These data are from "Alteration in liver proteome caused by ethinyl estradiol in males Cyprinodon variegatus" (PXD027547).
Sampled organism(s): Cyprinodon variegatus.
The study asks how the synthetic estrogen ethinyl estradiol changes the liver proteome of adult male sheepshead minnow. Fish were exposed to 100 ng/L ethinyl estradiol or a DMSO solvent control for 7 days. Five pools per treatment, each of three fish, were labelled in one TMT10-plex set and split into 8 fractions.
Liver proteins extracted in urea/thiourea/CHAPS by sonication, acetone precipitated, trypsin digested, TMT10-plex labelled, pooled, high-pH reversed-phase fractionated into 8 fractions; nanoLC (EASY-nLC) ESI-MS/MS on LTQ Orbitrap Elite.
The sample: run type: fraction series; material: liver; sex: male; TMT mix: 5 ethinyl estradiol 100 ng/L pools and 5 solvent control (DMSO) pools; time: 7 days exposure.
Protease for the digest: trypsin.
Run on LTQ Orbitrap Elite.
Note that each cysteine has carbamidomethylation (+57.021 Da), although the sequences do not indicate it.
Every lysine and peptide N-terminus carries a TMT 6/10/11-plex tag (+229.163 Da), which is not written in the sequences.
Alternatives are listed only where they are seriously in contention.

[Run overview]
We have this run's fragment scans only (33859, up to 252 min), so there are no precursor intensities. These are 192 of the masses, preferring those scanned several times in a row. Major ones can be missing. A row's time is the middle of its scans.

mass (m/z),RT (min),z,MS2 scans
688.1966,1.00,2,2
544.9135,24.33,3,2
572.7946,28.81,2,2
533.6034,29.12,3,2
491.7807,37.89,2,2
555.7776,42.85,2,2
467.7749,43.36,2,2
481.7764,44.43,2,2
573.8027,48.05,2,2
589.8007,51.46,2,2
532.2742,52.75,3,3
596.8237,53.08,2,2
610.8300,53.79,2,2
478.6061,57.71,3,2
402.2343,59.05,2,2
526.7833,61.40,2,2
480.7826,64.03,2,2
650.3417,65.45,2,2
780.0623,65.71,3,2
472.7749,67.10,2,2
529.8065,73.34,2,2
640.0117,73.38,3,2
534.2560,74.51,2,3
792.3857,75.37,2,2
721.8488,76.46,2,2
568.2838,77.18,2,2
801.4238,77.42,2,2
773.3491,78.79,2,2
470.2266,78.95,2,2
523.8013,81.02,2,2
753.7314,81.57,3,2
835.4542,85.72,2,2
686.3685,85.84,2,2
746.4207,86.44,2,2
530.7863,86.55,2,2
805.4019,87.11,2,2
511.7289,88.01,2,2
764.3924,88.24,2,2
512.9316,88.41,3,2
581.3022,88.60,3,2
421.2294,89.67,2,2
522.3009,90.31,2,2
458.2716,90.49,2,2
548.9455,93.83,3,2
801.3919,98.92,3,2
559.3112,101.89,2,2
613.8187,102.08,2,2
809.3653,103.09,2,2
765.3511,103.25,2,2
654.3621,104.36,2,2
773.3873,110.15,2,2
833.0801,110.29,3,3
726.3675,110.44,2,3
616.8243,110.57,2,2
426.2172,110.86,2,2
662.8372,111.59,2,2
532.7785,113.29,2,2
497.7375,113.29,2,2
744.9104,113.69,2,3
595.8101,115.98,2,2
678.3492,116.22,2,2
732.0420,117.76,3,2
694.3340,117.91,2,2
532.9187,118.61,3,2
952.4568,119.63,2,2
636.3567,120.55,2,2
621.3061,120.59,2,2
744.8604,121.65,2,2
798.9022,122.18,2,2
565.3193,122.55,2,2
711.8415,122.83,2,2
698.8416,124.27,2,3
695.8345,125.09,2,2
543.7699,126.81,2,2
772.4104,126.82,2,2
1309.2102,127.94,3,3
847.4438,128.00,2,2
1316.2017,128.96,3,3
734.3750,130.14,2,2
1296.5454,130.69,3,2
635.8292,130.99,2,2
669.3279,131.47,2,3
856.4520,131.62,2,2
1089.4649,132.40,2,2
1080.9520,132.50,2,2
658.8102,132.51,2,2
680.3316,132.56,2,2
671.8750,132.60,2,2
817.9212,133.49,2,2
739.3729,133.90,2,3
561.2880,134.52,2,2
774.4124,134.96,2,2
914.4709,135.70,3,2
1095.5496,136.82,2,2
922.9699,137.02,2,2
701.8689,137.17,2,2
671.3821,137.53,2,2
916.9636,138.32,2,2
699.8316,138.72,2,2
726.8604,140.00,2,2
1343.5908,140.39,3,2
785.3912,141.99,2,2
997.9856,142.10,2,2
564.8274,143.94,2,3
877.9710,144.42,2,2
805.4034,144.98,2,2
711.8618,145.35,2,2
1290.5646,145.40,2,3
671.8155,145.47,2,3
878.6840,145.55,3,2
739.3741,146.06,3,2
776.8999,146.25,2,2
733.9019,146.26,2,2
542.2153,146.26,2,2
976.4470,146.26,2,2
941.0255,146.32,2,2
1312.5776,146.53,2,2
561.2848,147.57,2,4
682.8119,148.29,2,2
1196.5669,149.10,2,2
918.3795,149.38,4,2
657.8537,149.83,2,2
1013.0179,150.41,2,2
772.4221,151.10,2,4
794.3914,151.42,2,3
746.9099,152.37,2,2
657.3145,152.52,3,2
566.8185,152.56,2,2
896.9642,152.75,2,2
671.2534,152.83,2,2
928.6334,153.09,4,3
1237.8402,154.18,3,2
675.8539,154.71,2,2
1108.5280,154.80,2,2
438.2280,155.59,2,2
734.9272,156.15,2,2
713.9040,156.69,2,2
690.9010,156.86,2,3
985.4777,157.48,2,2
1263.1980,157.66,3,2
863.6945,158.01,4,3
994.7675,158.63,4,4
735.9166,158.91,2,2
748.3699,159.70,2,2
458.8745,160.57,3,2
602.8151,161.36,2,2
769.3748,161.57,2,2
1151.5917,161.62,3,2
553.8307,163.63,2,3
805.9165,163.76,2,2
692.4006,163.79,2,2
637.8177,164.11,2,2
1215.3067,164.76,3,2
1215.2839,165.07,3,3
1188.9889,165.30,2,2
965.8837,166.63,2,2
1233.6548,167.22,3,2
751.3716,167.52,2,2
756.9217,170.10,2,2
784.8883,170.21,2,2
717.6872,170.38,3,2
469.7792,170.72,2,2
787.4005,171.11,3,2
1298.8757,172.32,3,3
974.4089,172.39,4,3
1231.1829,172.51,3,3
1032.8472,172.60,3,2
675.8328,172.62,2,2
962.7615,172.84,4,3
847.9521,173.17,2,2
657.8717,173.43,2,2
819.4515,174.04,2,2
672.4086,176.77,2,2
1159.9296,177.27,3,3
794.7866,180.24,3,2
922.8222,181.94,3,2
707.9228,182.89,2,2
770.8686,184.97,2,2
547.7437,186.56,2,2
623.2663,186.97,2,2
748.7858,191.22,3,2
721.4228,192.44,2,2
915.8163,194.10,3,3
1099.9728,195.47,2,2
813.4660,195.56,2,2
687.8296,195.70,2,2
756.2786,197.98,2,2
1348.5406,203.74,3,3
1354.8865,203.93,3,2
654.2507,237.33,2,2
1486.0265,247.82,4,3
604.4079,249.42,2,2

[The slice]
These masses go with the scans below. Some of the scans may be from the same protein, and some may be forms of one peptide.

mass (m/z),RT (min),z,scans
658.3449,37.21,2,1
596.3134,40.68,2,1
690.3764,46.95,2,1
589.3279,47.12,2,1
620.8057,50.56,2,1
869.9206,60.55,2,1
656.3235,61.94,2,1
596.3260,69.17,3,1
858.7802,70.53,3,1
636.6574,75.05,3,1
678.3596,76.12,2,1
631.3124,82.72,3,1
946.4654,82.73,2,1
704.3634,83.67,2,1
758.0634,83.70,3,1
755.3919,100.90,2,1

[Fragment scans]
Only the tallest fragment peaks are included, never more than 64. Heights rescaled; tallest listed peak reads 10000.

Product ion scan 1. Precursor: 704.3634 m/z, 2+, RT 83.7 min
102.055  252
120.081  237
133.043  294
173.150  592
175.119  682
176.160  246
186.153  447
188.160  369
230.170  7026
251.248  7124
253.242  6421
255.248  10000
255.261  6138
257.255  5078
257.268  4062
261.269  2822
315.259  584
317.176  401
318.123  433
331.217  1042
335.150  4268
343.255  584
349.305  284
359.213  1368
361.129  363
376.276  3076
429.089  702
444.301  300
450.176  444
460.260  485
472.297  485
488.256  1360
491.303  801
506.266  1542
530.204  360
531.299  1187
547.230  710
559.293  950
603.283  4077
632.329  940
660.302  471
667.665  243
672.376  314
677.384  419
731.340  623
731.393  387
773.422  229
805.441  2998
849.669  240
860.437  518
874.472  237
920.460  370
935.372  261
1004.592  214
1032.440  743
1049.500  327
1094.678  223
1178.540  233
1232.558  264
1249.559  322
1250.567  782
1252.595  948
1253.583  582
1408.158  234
Peptide candidates:
  EEN[Deamidated]GAWDK - high
Protein: Protein SEC13 homolog (A0A3Q2DXJ4)
Identified fragments: Imm-E (102.055) | intact tag (230.170) | a1 (331.217) | b1 (359.213) | y1 (376.276) | a2 (460.260) | b2 (488.256) | y2 (491.303) | b3 (603.283) | b4 (660.302) | y3 (677.384) | b5 (731.340) | y4-NH3 (731.393) | y5 (805.441) | y6 (920.460) | b7 (1032.440)

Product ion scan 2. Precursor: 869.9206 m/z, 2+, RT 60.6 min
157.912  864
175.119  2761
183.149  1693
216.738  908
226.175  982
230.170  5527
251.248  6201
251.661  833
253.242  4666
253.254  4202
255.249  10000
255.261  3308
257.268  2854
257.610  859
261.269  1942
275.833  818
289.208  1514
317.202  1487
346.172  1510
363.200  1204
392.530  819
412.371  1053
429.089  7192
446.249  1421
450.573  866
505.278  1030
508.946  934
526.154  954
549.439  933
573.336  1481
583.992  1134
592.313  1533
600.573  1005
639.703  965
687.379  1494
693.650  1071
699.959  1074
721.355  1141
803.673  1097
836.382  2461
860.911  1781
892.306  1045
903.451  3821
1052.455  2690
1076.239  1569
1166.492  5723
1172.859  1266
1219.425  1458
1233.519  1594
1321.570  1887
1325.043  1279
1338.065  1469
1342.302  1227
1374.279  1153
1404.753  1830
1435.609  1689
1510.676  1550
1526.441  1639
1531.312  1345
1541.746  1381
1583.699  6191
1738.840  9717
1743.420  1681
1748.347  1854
Peptide candidates:
  STSSEDSENPISTR - high
Protein: LIM domain and actin-binding protein 1-like (A0A3Q2G8V0)
Identified fragments: y1 (175.119) | intact tag (230.170) | a1 (289.208) | b1 (317.202) | y3-NH3 (346.172) | y3 (363.200) | b3 (505.278) | y5 (573.336) | b4 (592.313) | y6 (687.379) | b5 (721.355) | b6 (836.382) | prec-H2O^2+ (860.911) | y8 (903.451) | b8 (1052.455) | b9 (1166.492) | y12 (1321.570)

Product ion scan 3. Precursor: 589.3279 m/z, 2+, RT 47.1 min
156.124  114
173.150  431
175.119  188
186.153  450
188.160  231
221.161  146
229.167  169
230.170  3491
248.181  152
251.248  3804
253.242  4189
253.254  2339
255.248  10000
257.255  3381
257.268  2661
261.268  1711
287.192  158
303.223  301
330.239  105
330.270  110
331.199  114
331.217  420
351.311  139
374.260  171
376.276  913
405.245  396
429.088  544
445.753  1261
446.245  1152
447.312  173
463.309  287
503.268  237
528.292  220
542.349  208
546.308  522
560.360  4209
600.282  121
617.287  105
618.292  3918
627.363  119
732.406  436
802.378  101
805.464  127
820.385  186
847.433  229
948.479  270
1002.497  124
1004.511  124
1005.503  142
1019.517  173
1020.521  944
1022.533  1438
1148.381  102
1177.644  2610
Peptide candidates:
  TDGDPSK - high
Protein: allantoinase (A0A3Q2G0D7)
Identified fragments: intact tag (230.170) | a1 (303.223) | b1 (331.217) | y1 (376.276) | b2 (446.245) | y2 (463.309) | b3 (503.268) | y3-H2O (542.349) | y3 (560.360) | b4-H2O (600.282) | b4 (618.292) | y5 (732.406) | b6 (802.378) | y6 (847.433) | prec (1177.644)

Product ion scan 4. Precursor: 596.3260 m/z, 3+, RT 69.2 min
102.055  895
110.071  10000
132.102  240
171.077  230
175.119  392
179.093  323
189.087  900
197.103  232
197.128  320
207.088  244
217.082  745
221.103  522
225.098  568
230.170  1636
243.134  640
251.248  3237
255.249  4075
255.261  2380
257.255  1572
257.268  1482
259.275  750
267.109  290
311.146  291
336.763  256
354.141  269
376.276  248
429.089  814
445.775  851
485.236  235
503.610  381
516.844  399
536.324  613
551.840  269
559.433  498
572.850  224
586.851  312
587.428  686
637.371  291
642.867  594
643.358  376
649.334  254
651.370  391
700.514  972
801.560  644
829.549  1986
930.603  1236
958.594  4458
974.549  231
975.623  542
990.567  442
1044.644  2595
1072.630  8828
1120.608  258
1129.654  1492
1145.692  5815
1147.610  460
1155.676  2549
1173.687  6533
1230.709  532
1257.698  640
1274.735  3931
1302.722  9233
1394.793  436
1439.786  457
Peptide candidates:
  KLEENTEHSEL - high
Protein: Liver carboxylesterase 2-like (A0A3Q2CHP4)
Identified fragments: Imm-E (102.055) | Imm-H (110.071) | y1 (132.102) | SE-CO internal (189.087) | HS-CO internal (197.103) | HS-H2O internal (207.088) | SE internal (217.082) | HS internal (225.098) | intact tag (230.170) | y2-H2O (243.134) | EH internal (267.109) | EHS internal (354.141) | y4 (485.236) | a1 (559.433) | b1 (587.428) | b7-H2O^2+ (642.867) | b7-NH3^2+ (643.358) | b2 (700.514) | a3 (801.560) | b3 (829.549) | a4 (930.603) | b4 (958.594) | a5 (1044.644) | b5 (1072.630) | a6 (1145.692) | b6-H2O (1155.676) | b6 (1173.687) | a7 (1274.735) | b7 (1302.722) | b8 (1439.786)

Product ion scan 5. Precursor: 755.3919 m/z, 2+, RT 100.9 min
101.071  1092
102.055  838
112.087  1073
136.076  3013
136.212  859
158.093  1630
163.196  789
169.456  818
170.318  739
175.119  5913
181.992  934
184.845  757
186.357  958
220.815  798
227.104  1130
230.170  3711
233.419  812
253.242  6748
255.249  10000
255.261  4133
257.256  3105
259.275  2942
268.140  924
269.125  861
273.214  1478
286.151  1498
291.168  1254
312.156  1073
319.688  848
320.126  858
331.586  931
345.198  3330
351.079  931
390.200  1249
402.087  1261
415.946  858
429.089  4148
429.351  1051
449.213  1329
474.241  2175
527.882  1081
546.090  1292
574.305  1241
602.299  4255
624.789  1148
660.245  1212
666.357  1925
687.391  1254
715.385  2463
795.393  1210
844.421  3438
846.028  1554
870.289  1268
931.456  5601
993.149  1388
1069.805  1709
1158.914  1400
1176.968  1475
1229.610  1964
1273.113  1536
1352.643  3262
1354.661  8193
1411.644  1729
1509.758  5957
Peptide candidates:
  DEQLESLYQR - high
Protein: Eukaryotic translation initiation factor 2 subunit 1 (A0A3Q2DRD9)
Identified fragments: Imm-Q (101.071) | Imm-E (102.055) | Imm-R-NH3 (112.087) | Imm-Y (136.076) | y1-NH3 (158.093) | y1 (175.119) | intact tag (230.170) | y2-NH3 (286.151) | b1 (345.198) | y3-NH3 (449.213) | b2 (474.241) | a3 (574.305) | b3 (602.299) | y5 (666.357) | a4 (687.391) | b4 (715.385) | y6 (795.393) | b5 (844.421) | b6 (931.456)

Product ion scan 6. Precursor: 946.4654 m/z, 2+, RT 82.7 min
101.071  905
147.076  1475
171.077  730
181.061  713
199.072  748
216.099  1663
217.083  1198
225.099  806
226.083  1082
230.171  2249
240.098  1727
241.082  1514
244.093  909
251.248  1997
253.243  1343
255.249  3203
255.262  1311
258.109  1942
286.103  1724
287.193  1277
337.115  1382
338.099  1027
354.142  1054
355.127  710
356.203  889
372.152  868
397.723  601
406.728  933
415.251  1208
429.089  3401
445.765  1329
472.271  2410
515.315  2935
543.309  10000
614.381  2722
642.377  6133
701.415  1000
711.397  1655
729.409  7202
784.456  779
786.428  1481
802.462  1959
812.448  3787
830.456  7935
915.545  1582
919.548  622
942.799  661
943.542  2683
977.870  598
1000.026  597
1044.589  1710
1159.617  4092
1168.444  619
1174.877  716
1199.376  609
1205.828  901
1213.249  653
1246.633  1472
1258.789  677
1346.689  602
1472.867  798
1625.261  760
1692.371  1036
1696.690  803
Peptide candidates:
  GQGAVSTITDSQQNEQ - high
Protein: Protein SEC13 homolog (A0A3Q2DXJ4)
Identified fragments: Imm-Q (101.071) | y1 (147.076) | TD-H2O internal (199.072) | SQ internal (216.099) | TD internal (217.083) | NE-H2O internal (226.083) | intact tag (230.171) | NE internal (244.093) | y2-H2O (258.109) | b1 (287.193) | y3-H2O (372.152) | b2 (415.251) | b3 (472.271) | a4 (515.315) | b4 (543.309) | a5 (614.381) | b5 (642.377) | a6 (701.415) | b6-H2O (711.397) | b6 (729.409) | a7 (802.462) | b7-H2O (812.448) | b7 (830.456) | a8 (915.545) | b8 (943.542) | b9 (1044.589) | b10 (1159.617)

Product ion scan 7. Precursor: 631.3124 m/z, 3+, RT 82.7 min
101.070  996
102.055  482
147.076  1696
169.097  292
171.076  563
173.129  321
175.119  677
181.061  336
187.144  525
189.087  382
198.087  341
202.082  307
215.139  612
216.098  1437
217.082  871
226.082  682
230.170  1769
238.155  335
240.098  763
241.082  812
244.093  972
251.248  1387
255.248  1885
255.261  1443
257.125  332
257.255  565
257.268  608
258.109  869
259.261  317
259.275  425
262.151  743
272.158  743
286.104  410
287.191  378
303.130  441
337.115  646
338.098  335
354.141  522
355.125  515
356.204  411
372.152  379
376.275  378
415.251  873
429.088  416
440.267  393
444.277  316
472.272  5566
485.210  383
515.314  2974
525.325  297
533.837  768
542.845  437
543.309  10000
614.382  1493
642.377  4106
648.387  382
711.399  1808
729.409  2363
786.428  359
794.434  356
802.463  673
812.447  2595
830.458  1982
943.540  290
The same neutral mass as scan 6, at another charge and at about the same time. Shared peaks include that scan's b2, b3, b4, b5, b6, b7, b8 and y1.
Peptide candidates:
  GQGAVSTITDSQQNEQ - high
Protein: Protein SEC13 homolog (A0A3Q2DXJ4)
Identified fragments: Imm-Q (101.070) | Imm-E (102.055) | y1 (147.076) | ST-H2O internal (171.076) | TI-CO internal (187.144) | ST internal (189.087) | SQ-H2O internal (198.087) | TI internal (215.139) | SQ internal (216.098) | TD internal (217.082) | NE-H2O internal (226.082) | intact tag (230.170) | NE internal (244.093) | QQ internal (257.125) | y2-H2O (258.109) | b1 (287.191) | y3-H2O (372.152) | b2 (415.251) | a3 (444.277) | b3 (472.272) | a4 (515.314) | b4 (543.309) | a5 (614.382) | b5 (642.377) | b6-H2O (711.399) | b6 (729.409) | a7 (802.463) | b7-H2O (812.447) | b7 (830.458) | b8 (943.540)

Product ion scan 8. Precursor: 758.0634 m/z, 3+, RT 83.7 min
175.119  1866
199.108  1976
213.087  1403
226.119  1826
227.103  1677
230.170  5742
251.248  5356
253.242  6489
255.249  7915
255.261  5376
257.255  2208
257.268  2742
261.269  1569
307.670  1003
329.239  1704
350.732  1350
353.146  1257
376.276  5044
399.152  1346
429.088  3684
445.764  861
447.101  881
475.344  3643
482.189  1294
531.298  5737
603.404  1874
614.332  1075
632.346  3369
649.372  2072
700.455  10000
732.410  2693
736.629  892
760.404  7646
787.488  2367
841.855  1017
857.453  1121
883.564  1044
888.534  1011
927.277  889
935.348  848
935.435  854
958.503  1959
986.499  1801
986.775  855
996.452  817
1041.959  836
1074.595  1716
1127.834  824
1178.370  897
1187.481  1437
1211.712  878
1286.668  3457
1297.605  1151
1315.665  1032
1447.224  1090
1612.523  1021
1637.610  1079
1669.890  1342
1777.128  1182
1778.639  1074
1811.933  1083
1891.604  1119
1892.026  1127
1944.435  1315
Peptide candidates:
  VSDTQPEPN[Deamidated]GETSPQVK - fairly high
Protein: LIM domain and actin-binding protein 1-like (A0A3Q2G8V0)
Identified fragments: intact tag (230.170) | b1 (329.239) | y4^2+ (350.732) | y1 (376.276) | EPN[Deamidated]G internal (399.152) | y2 (475.344) | b3 (531.298) | y3 (603.404) | b4-H2O (614.332) | b4 (632.346) | y4 (700.455) | a5 (732.410) | b5 (760.404) | y5 (787.488) | b6 (857.453) | y6 (888.534) | a7 (958.503) | b7 (986.499) | y8 (1074.595) | y10 (1286.668)

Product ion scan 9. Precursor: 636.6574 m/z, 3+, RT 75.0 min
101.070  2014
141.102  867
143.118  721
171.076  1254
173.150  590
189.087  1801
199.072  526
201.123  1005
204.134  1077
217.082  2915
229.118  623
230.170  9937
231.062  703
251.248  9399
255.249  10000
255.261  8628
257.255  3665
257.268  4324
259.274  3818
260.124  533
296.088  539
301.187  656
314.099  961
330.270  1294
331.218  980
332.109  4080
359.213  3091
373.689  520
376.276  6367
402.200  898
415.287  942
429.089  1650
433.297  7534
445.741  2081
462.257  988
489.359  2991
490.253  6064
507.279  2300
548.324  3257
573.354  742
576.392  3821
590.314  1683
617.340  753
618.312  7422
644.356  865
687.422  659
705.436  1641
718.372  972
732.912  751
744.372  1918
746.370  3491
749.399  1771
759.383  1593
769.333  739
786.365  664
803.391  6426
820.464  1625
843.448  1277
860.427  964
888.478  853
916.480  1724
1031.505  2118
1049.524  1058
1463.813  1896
Peptide candidates:
  EMQQGLDQNSDGK - high
Protein: Protein S100-A16-like (A0A3Q2EJV8)
Identified fragments: Imm-Q (101.070) | intact tag (230.170) | a1 (331.218) | b1 (359.213) | y1 (376.276) | y2-H2O (415.287) | y2 (433.297) | a2 (462.257) | b2 (490.253) | y3 (548.324) | a3 (590.314) | y4-H2O (617.340) | b3 (618.312) | a4 (718.372) | b4 (746.370) | y5 (749.399) | b5-NH3 (786.365) | b5 (803.391) | y6-NH3 (860.427) | a6 (888.478) | b6 (916.480) | b7 (1031.505)

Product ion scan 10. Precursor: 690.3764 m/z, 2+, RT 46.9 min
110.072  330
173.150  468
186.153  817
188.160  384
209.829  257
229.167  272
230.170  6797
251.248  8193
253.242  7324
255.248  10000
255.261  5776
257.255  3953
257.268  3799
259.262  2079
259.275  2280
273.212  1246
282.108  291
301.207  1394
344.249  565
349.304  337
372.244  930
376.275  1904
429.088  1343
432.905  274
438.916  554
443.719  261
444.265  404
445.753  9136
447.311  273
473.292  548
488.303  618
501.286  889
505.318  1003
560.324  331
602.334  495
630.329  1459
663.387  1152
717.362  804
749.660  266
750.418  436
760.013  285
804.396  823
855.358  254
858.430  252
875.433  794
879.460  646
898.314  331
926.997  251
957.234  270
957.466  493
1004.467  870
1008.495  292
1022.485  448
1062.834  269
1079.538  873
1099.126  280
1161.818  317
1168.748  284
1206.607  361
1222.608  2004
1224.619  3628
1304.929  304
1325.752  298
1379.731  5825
Peptide candidates:
  AAEESSAEK - high
Protein: LIM domain and actin-binding protein 1-like (A0A3Q2G8V0)
Identified fragments: intact tag (230.170) | a1 (273.212) | b1 (301.207) | a2 (344.249) | b2 (372.244) | y1 (376.275) | a3 (473.292) | b3 (501.286) | y2 (505.318) | a4 (602.334) | b4 (630.329) | y4 (663.387) | b5 (717.362) | y5 (750.418) | b6 (804.396) | b7 (875.433) | y6 (879.460) | b8 (1004.467) | y7 (1008.495) | y8 (1079.538) | prec (1379.731)

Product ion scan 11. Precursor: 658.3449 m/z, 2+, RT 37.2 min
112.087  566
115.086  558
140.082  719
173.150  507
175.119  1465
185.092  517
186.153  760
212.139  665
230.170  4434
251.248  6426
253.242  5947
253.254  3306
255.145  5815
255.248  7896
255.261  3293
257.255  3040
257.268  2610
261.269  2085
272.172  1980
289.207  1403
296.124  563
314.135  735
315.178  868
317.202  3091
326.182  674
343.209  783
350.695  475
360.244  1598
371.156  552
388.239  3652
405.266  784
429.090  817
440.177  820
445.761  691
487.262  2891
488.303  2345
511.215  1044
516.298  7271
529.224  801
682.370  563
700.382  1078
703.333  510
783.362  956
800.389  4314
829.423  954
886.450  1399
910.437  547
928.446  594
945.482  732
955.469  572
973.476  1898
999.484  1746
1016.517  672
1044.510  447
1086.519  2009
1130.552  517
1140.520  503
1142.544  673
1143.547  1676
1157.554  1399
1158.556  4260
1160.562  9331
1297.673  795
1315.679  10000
Peptide candidates:
  SAQPSEGSAPR - high
Protein: LIM domain and actin-binding protein 1-like (A0A3Q2G8V0)
Identified fragments: Imm-R-NH3 (112.087) | y1 (175.119) | intact tag (230.170) | y2-NH3 (255.145) | y2 (272.172) | a1 (289.207) | PSE-H2O internal (296.124) | PSE internal (314.135) | b1 (317.202) | y3-NH3 (326.182) | y3 (343.209) | a2 (360.244) | PSEG internal (371.156) | b2 (388.239) | y5 (487.262) | a3 (488.303) | b3 (516.298) | PSEGSA internal (529.224) | b5-H2O (682.370) | b5 (700.382) | y7 (703.333) | y8-NH3 (783.362) | y8 (800.389) | b6 (829.423) | b7 (886.450) | y9-H2O (910.437) | y9 (928.446) | a8 (945.482) | b8-H2O (955.469) | b8 (973.476) | y10 (999.484) | a9 (1016.517) | b9 (1044.510) | prec (1315.679)

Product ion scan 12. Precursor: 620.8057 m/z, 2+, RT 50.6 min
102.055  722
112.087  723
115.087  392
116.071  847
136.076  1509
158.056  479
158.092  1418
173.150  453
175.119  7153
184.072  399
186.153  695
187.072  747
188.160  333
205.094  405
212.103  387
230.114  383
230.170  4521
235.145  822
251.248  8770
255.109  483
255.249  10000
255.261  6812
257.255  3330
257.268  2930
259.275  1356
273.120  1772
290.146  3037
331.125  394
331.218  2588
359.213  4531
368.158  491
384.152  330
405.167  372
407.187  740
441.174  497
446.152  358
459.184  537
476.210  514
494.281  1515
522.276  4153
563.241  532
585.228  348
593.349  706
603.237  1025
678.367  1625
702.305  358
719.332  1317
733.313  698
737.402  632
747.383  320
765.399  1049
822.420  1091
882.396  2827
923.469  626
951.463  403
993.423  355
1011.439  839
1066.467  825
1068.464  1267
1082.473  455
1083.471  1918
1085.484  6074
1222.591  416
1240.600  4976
Peptide candidates:
  EYVGSGEDR - high
Protein: Liver carboxylesterase 2-like (A0A3Q2CHP4)
Identified fragments: Imm-E (102.055) | Imm-R-NH3 (112.087) | Imm-Y (136.076) | y1-NH3 (158.092) | y1 (175.119) | intact tag (230.170) | y2-NH3 (273.120) | y2 (290.146) | GSGE internal (331.125) | a1 (331.218) | b1 (359.213) | y4-NH3 (459.184) | y4 (476.210) | a2 (494.281) | b2 (522.276) | y5 (563.241) | a3 (593.349) | y6-NH3 (603.237) | b4 (678.367) | y7-NH3 (702.305) | y7 (719.332) | a5 (737.402) | b5-H2O (747.383) | b5 (765.399) | b6 (822.420) | y8 (882.396) | a7 (923.469) | b7 (951.463) | prec (1240.600)

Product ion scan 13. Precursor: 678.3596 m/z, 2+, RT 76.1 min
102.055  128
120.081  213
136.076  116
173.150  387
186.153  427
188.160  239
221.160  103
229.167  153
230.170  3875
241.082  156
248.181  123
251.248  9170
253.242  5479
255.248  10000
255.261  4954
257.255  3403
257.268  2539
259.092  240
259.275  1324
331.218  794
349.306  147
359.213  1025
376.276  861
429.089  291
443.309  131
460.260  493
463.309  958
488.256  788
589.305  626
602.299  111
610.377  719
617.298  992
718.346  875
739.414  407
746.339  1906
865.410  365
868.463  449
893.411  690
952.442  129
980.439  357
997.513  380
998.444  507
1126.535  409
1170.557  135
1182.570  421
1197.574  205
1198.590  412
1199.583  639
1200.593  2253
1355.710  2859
Peptide candidates:
  EEEEFSK - high
Protein: Liver carboxylesterase 2-like (A0A3Q2CHP4)
Identified fragments: Imm-E (102.055) | Imm-F (120.081) | intact tag (230.170) | a1 (331.218) | b1 (359.213) | y1 (376.276) | a2 (460.260) | y2 (463.309) | b2 (488.256) | a3 (589.305) | y3 (610.377) | b3 (617.298) | a4 (718.346) | y4 (739.414) | b4 (746.339) | a5 (865.410) | y5 (868.463) | b5 (893.411) | a6 (952.442) | b6 (980.439) | y6 (997.513) | prec (1355.710)

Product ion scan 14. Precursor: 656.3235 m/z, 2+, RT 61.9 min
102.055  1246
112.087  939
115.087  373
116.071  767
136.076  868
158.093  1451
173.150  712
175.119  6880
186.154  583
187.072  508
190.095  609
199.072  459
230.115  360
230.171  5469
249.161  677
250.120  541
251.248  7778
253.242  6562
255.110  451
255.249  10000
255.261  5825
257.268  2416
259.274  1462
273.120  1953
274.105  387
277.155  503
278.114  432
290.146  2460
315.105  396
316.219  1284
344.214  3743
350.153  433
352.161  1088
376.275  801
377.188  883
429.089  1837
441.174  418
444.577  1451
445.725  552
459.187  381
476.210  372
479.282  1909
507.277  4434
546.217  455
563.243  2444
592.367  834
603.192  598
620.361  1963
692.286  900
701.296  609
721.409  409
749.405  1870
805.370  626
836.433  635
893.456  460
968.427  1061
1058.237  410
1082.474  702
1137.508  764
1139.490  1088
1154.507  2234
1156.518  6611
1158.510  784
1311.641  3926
Peptide candidates:
  NYIESGEDR - high
Protein: a variant or close relative of Liver carboxylesterase 2-like (A0A3Q2CHP4)
Identified fragments: Imm-E (102.055) | Imm-R-NH3 (112.087) | Imm-Y (136.076) | y1-NH3 (158.093) | y1 (175.119) | intact tag (230.171) | y2-NH3 (273.120) | ESG internal (274.105) | y2 (290.146) | a1 (316.219) | b1 (344.214) | y4-NH3 (459.187) | y4 (476.210) | a2 (479.282) | b2 (507.277) | y5-NH3 (546.217) | y5 (563.243) | a3 (592.367) | b3 (620.361) | y6 (692.286) | a4 (721.409) | b4 (749.405) | y7 (805.370) | b5 (836.433) | b6 (893.456) | y8 (968.427) | prec (1311.641)

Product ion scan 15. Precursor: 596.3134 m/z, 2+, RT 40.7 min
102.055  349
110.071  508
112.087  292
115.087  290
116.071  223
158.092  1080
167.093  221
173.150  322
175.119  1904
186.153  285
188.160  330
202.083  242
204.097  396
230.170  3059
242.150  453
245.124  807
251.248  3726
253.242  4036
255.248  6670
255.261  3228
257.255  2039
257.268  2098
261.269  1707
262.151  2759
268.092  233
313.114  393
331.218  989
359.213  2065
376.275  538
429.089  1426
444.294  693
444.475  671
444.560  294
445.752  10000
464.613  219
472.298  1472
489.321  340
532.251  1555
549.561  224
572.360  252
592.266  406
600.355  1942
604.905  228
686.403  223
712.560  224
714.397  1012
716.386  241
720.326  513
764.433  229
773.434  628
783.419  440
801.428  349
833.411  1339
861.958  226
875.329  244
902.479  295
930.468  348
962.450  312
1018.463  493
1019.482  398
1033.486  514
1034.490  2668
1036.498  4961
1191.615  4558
Peptide candidates:
  ELQNSESR - high
Protein: Bystin-like (A0A3Q2DKE1)
Identified fragments: Imm-E (102.055) | Imm-R-NH3 (112.087) | y1-NH3 (158.092) | y1 (175.119) | intact tag (230.170) | y2-NH3 (245.124) | y2 (262.151) | a1 (331.218) | b1 (359.213) | b2 (472.298) | a3 (572.360) | y5 (592.266) | b3 (600.355) | a4 (686.403) | b4 (714.397) | y6 (720.326) | a5 (773.434) | b5-H2O (783.419) | b5 (801.428) | y7 (833.411) | a6 (902.479) | b6 (930.468) | prec (1191.615)

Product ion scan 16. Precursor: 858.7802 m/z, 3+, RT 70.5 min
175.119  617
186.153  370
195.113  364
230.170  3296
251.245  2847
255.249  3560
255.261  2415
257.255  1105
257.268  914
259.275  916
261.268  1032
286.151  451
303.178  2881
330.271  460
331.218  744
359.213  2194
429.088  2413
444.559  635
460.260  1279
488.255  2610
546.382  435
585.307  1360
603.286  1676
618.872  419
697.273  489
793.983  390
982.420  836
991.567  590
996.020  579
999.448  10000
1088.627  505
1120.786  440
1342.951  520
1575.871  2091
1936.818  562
Peptide candidates:
  EEPPPVKPQDPPSDQGDQR - fairly high
Protein: LIM domain and actin-binding protein 1-like (A0A3Q2G8V0)
Identified fragments: y1 (175.119) | PP internal (195.113) | intact tag (230.170) | y2-NH3 (286.151) | y2 (303.178) | a1 (331.218) | b1 (359.213) | a2 (460.260) | b2 (488.255) | b3 (585.307) | y5 (603.286) | y9-NH3 (982.420) | y9 (999.448) | b10 (1575.871)

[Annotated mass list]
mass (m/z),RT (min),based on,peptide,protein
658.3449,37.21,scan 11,SAQPSEGSAPR,LIM domain and actin-binding protein 1-like (A0A3Q2G8V0)
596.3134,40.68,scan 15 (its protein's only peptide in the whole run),ELQNSESR,Bystin-like (A0A3Q2DKE1) (rests on one peptide)
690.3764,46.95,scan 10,AAEESSAEK,LIM domain and actin-binding protein 1-like (A0A3Q2G8V0)
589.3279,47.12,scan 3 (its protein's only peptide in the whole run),TDGDPSK,allantoinase (A0A3Q2G0D7) (rests on one peptide)
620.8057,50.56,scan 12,EYVGSGEDR,Liver carboxylesterase 2-like (A0A3Q2CHP4)
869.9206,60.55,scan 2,STSSEDSENPISTR,LIM domain and actin-binding protein 1-like (A0A3Q2G8V0)
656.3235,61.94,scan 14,NYIESGEDR,a variant or close relative of Liver carboxylesterase 2-like (A0A3Q2CHP4)
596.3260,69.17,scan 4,KLEENTEHSEL,Liver carboxylesterase 2-like (A0A3Q2CHP4)
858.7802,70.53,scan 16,EEPPPVKPQDPPSDQGDQR,LIM domain and actin-binding protein 1-like (A0A3Q2G8V0)
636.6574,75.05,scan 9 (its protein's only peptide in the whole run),EMQQGLDQNSDGK,Protein S100-A16-like (A0A3Q2EJV8) (rests on one peptide)
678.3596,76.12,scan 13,EEEEFSK,Liver carboxylesterase 2-like (A0A3Q2CHP4)
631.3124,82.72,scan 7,GQGAVSTITDSQQNEQ,Protein SEC13 homolog (A0A3Q2DXJ4)
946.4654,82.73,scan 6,GQGAVSTITDSQQNEQ,Protein SEC13 homolog (A0A3Q2DXJ4)
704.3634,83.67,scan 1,EEN[Deamidated]GAWDK,Protein SEC13 homolog (A0A3Q2DXJ4)
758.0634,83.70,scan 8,VSDTQPEPN[Deamidated]GETSPQVK,LIM domain and actin-binding protein 1-like (A0A3Q2G8V0)
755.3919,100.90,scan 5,DEQLESLYQR,Eukaryotic translation initiation factor 2 subunit 1 (A0A3Q2DRD9)

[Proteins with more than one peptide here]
- Scans 1, 6 and 7: 2 peptides of Protein SEC13 homolog (A0A3Q2DXJ4). These scans cover residues 88-95 and 305-320 of its 320 residues.
- Scans 2, 8, 10, 11 and 16: 5 peptides of LIM domain and actin-binding protein 1-like (A0A3Q2G8V0). These scans cover residues 43-51, 112-130, 207-220, 247-257 and 397-413 of its 645 residues.
- Scans 4, 12, 13 and 14: 4 peptides of Liver carboxylesterase 2-like (A0A3Q2CHP4) or of its close relatives.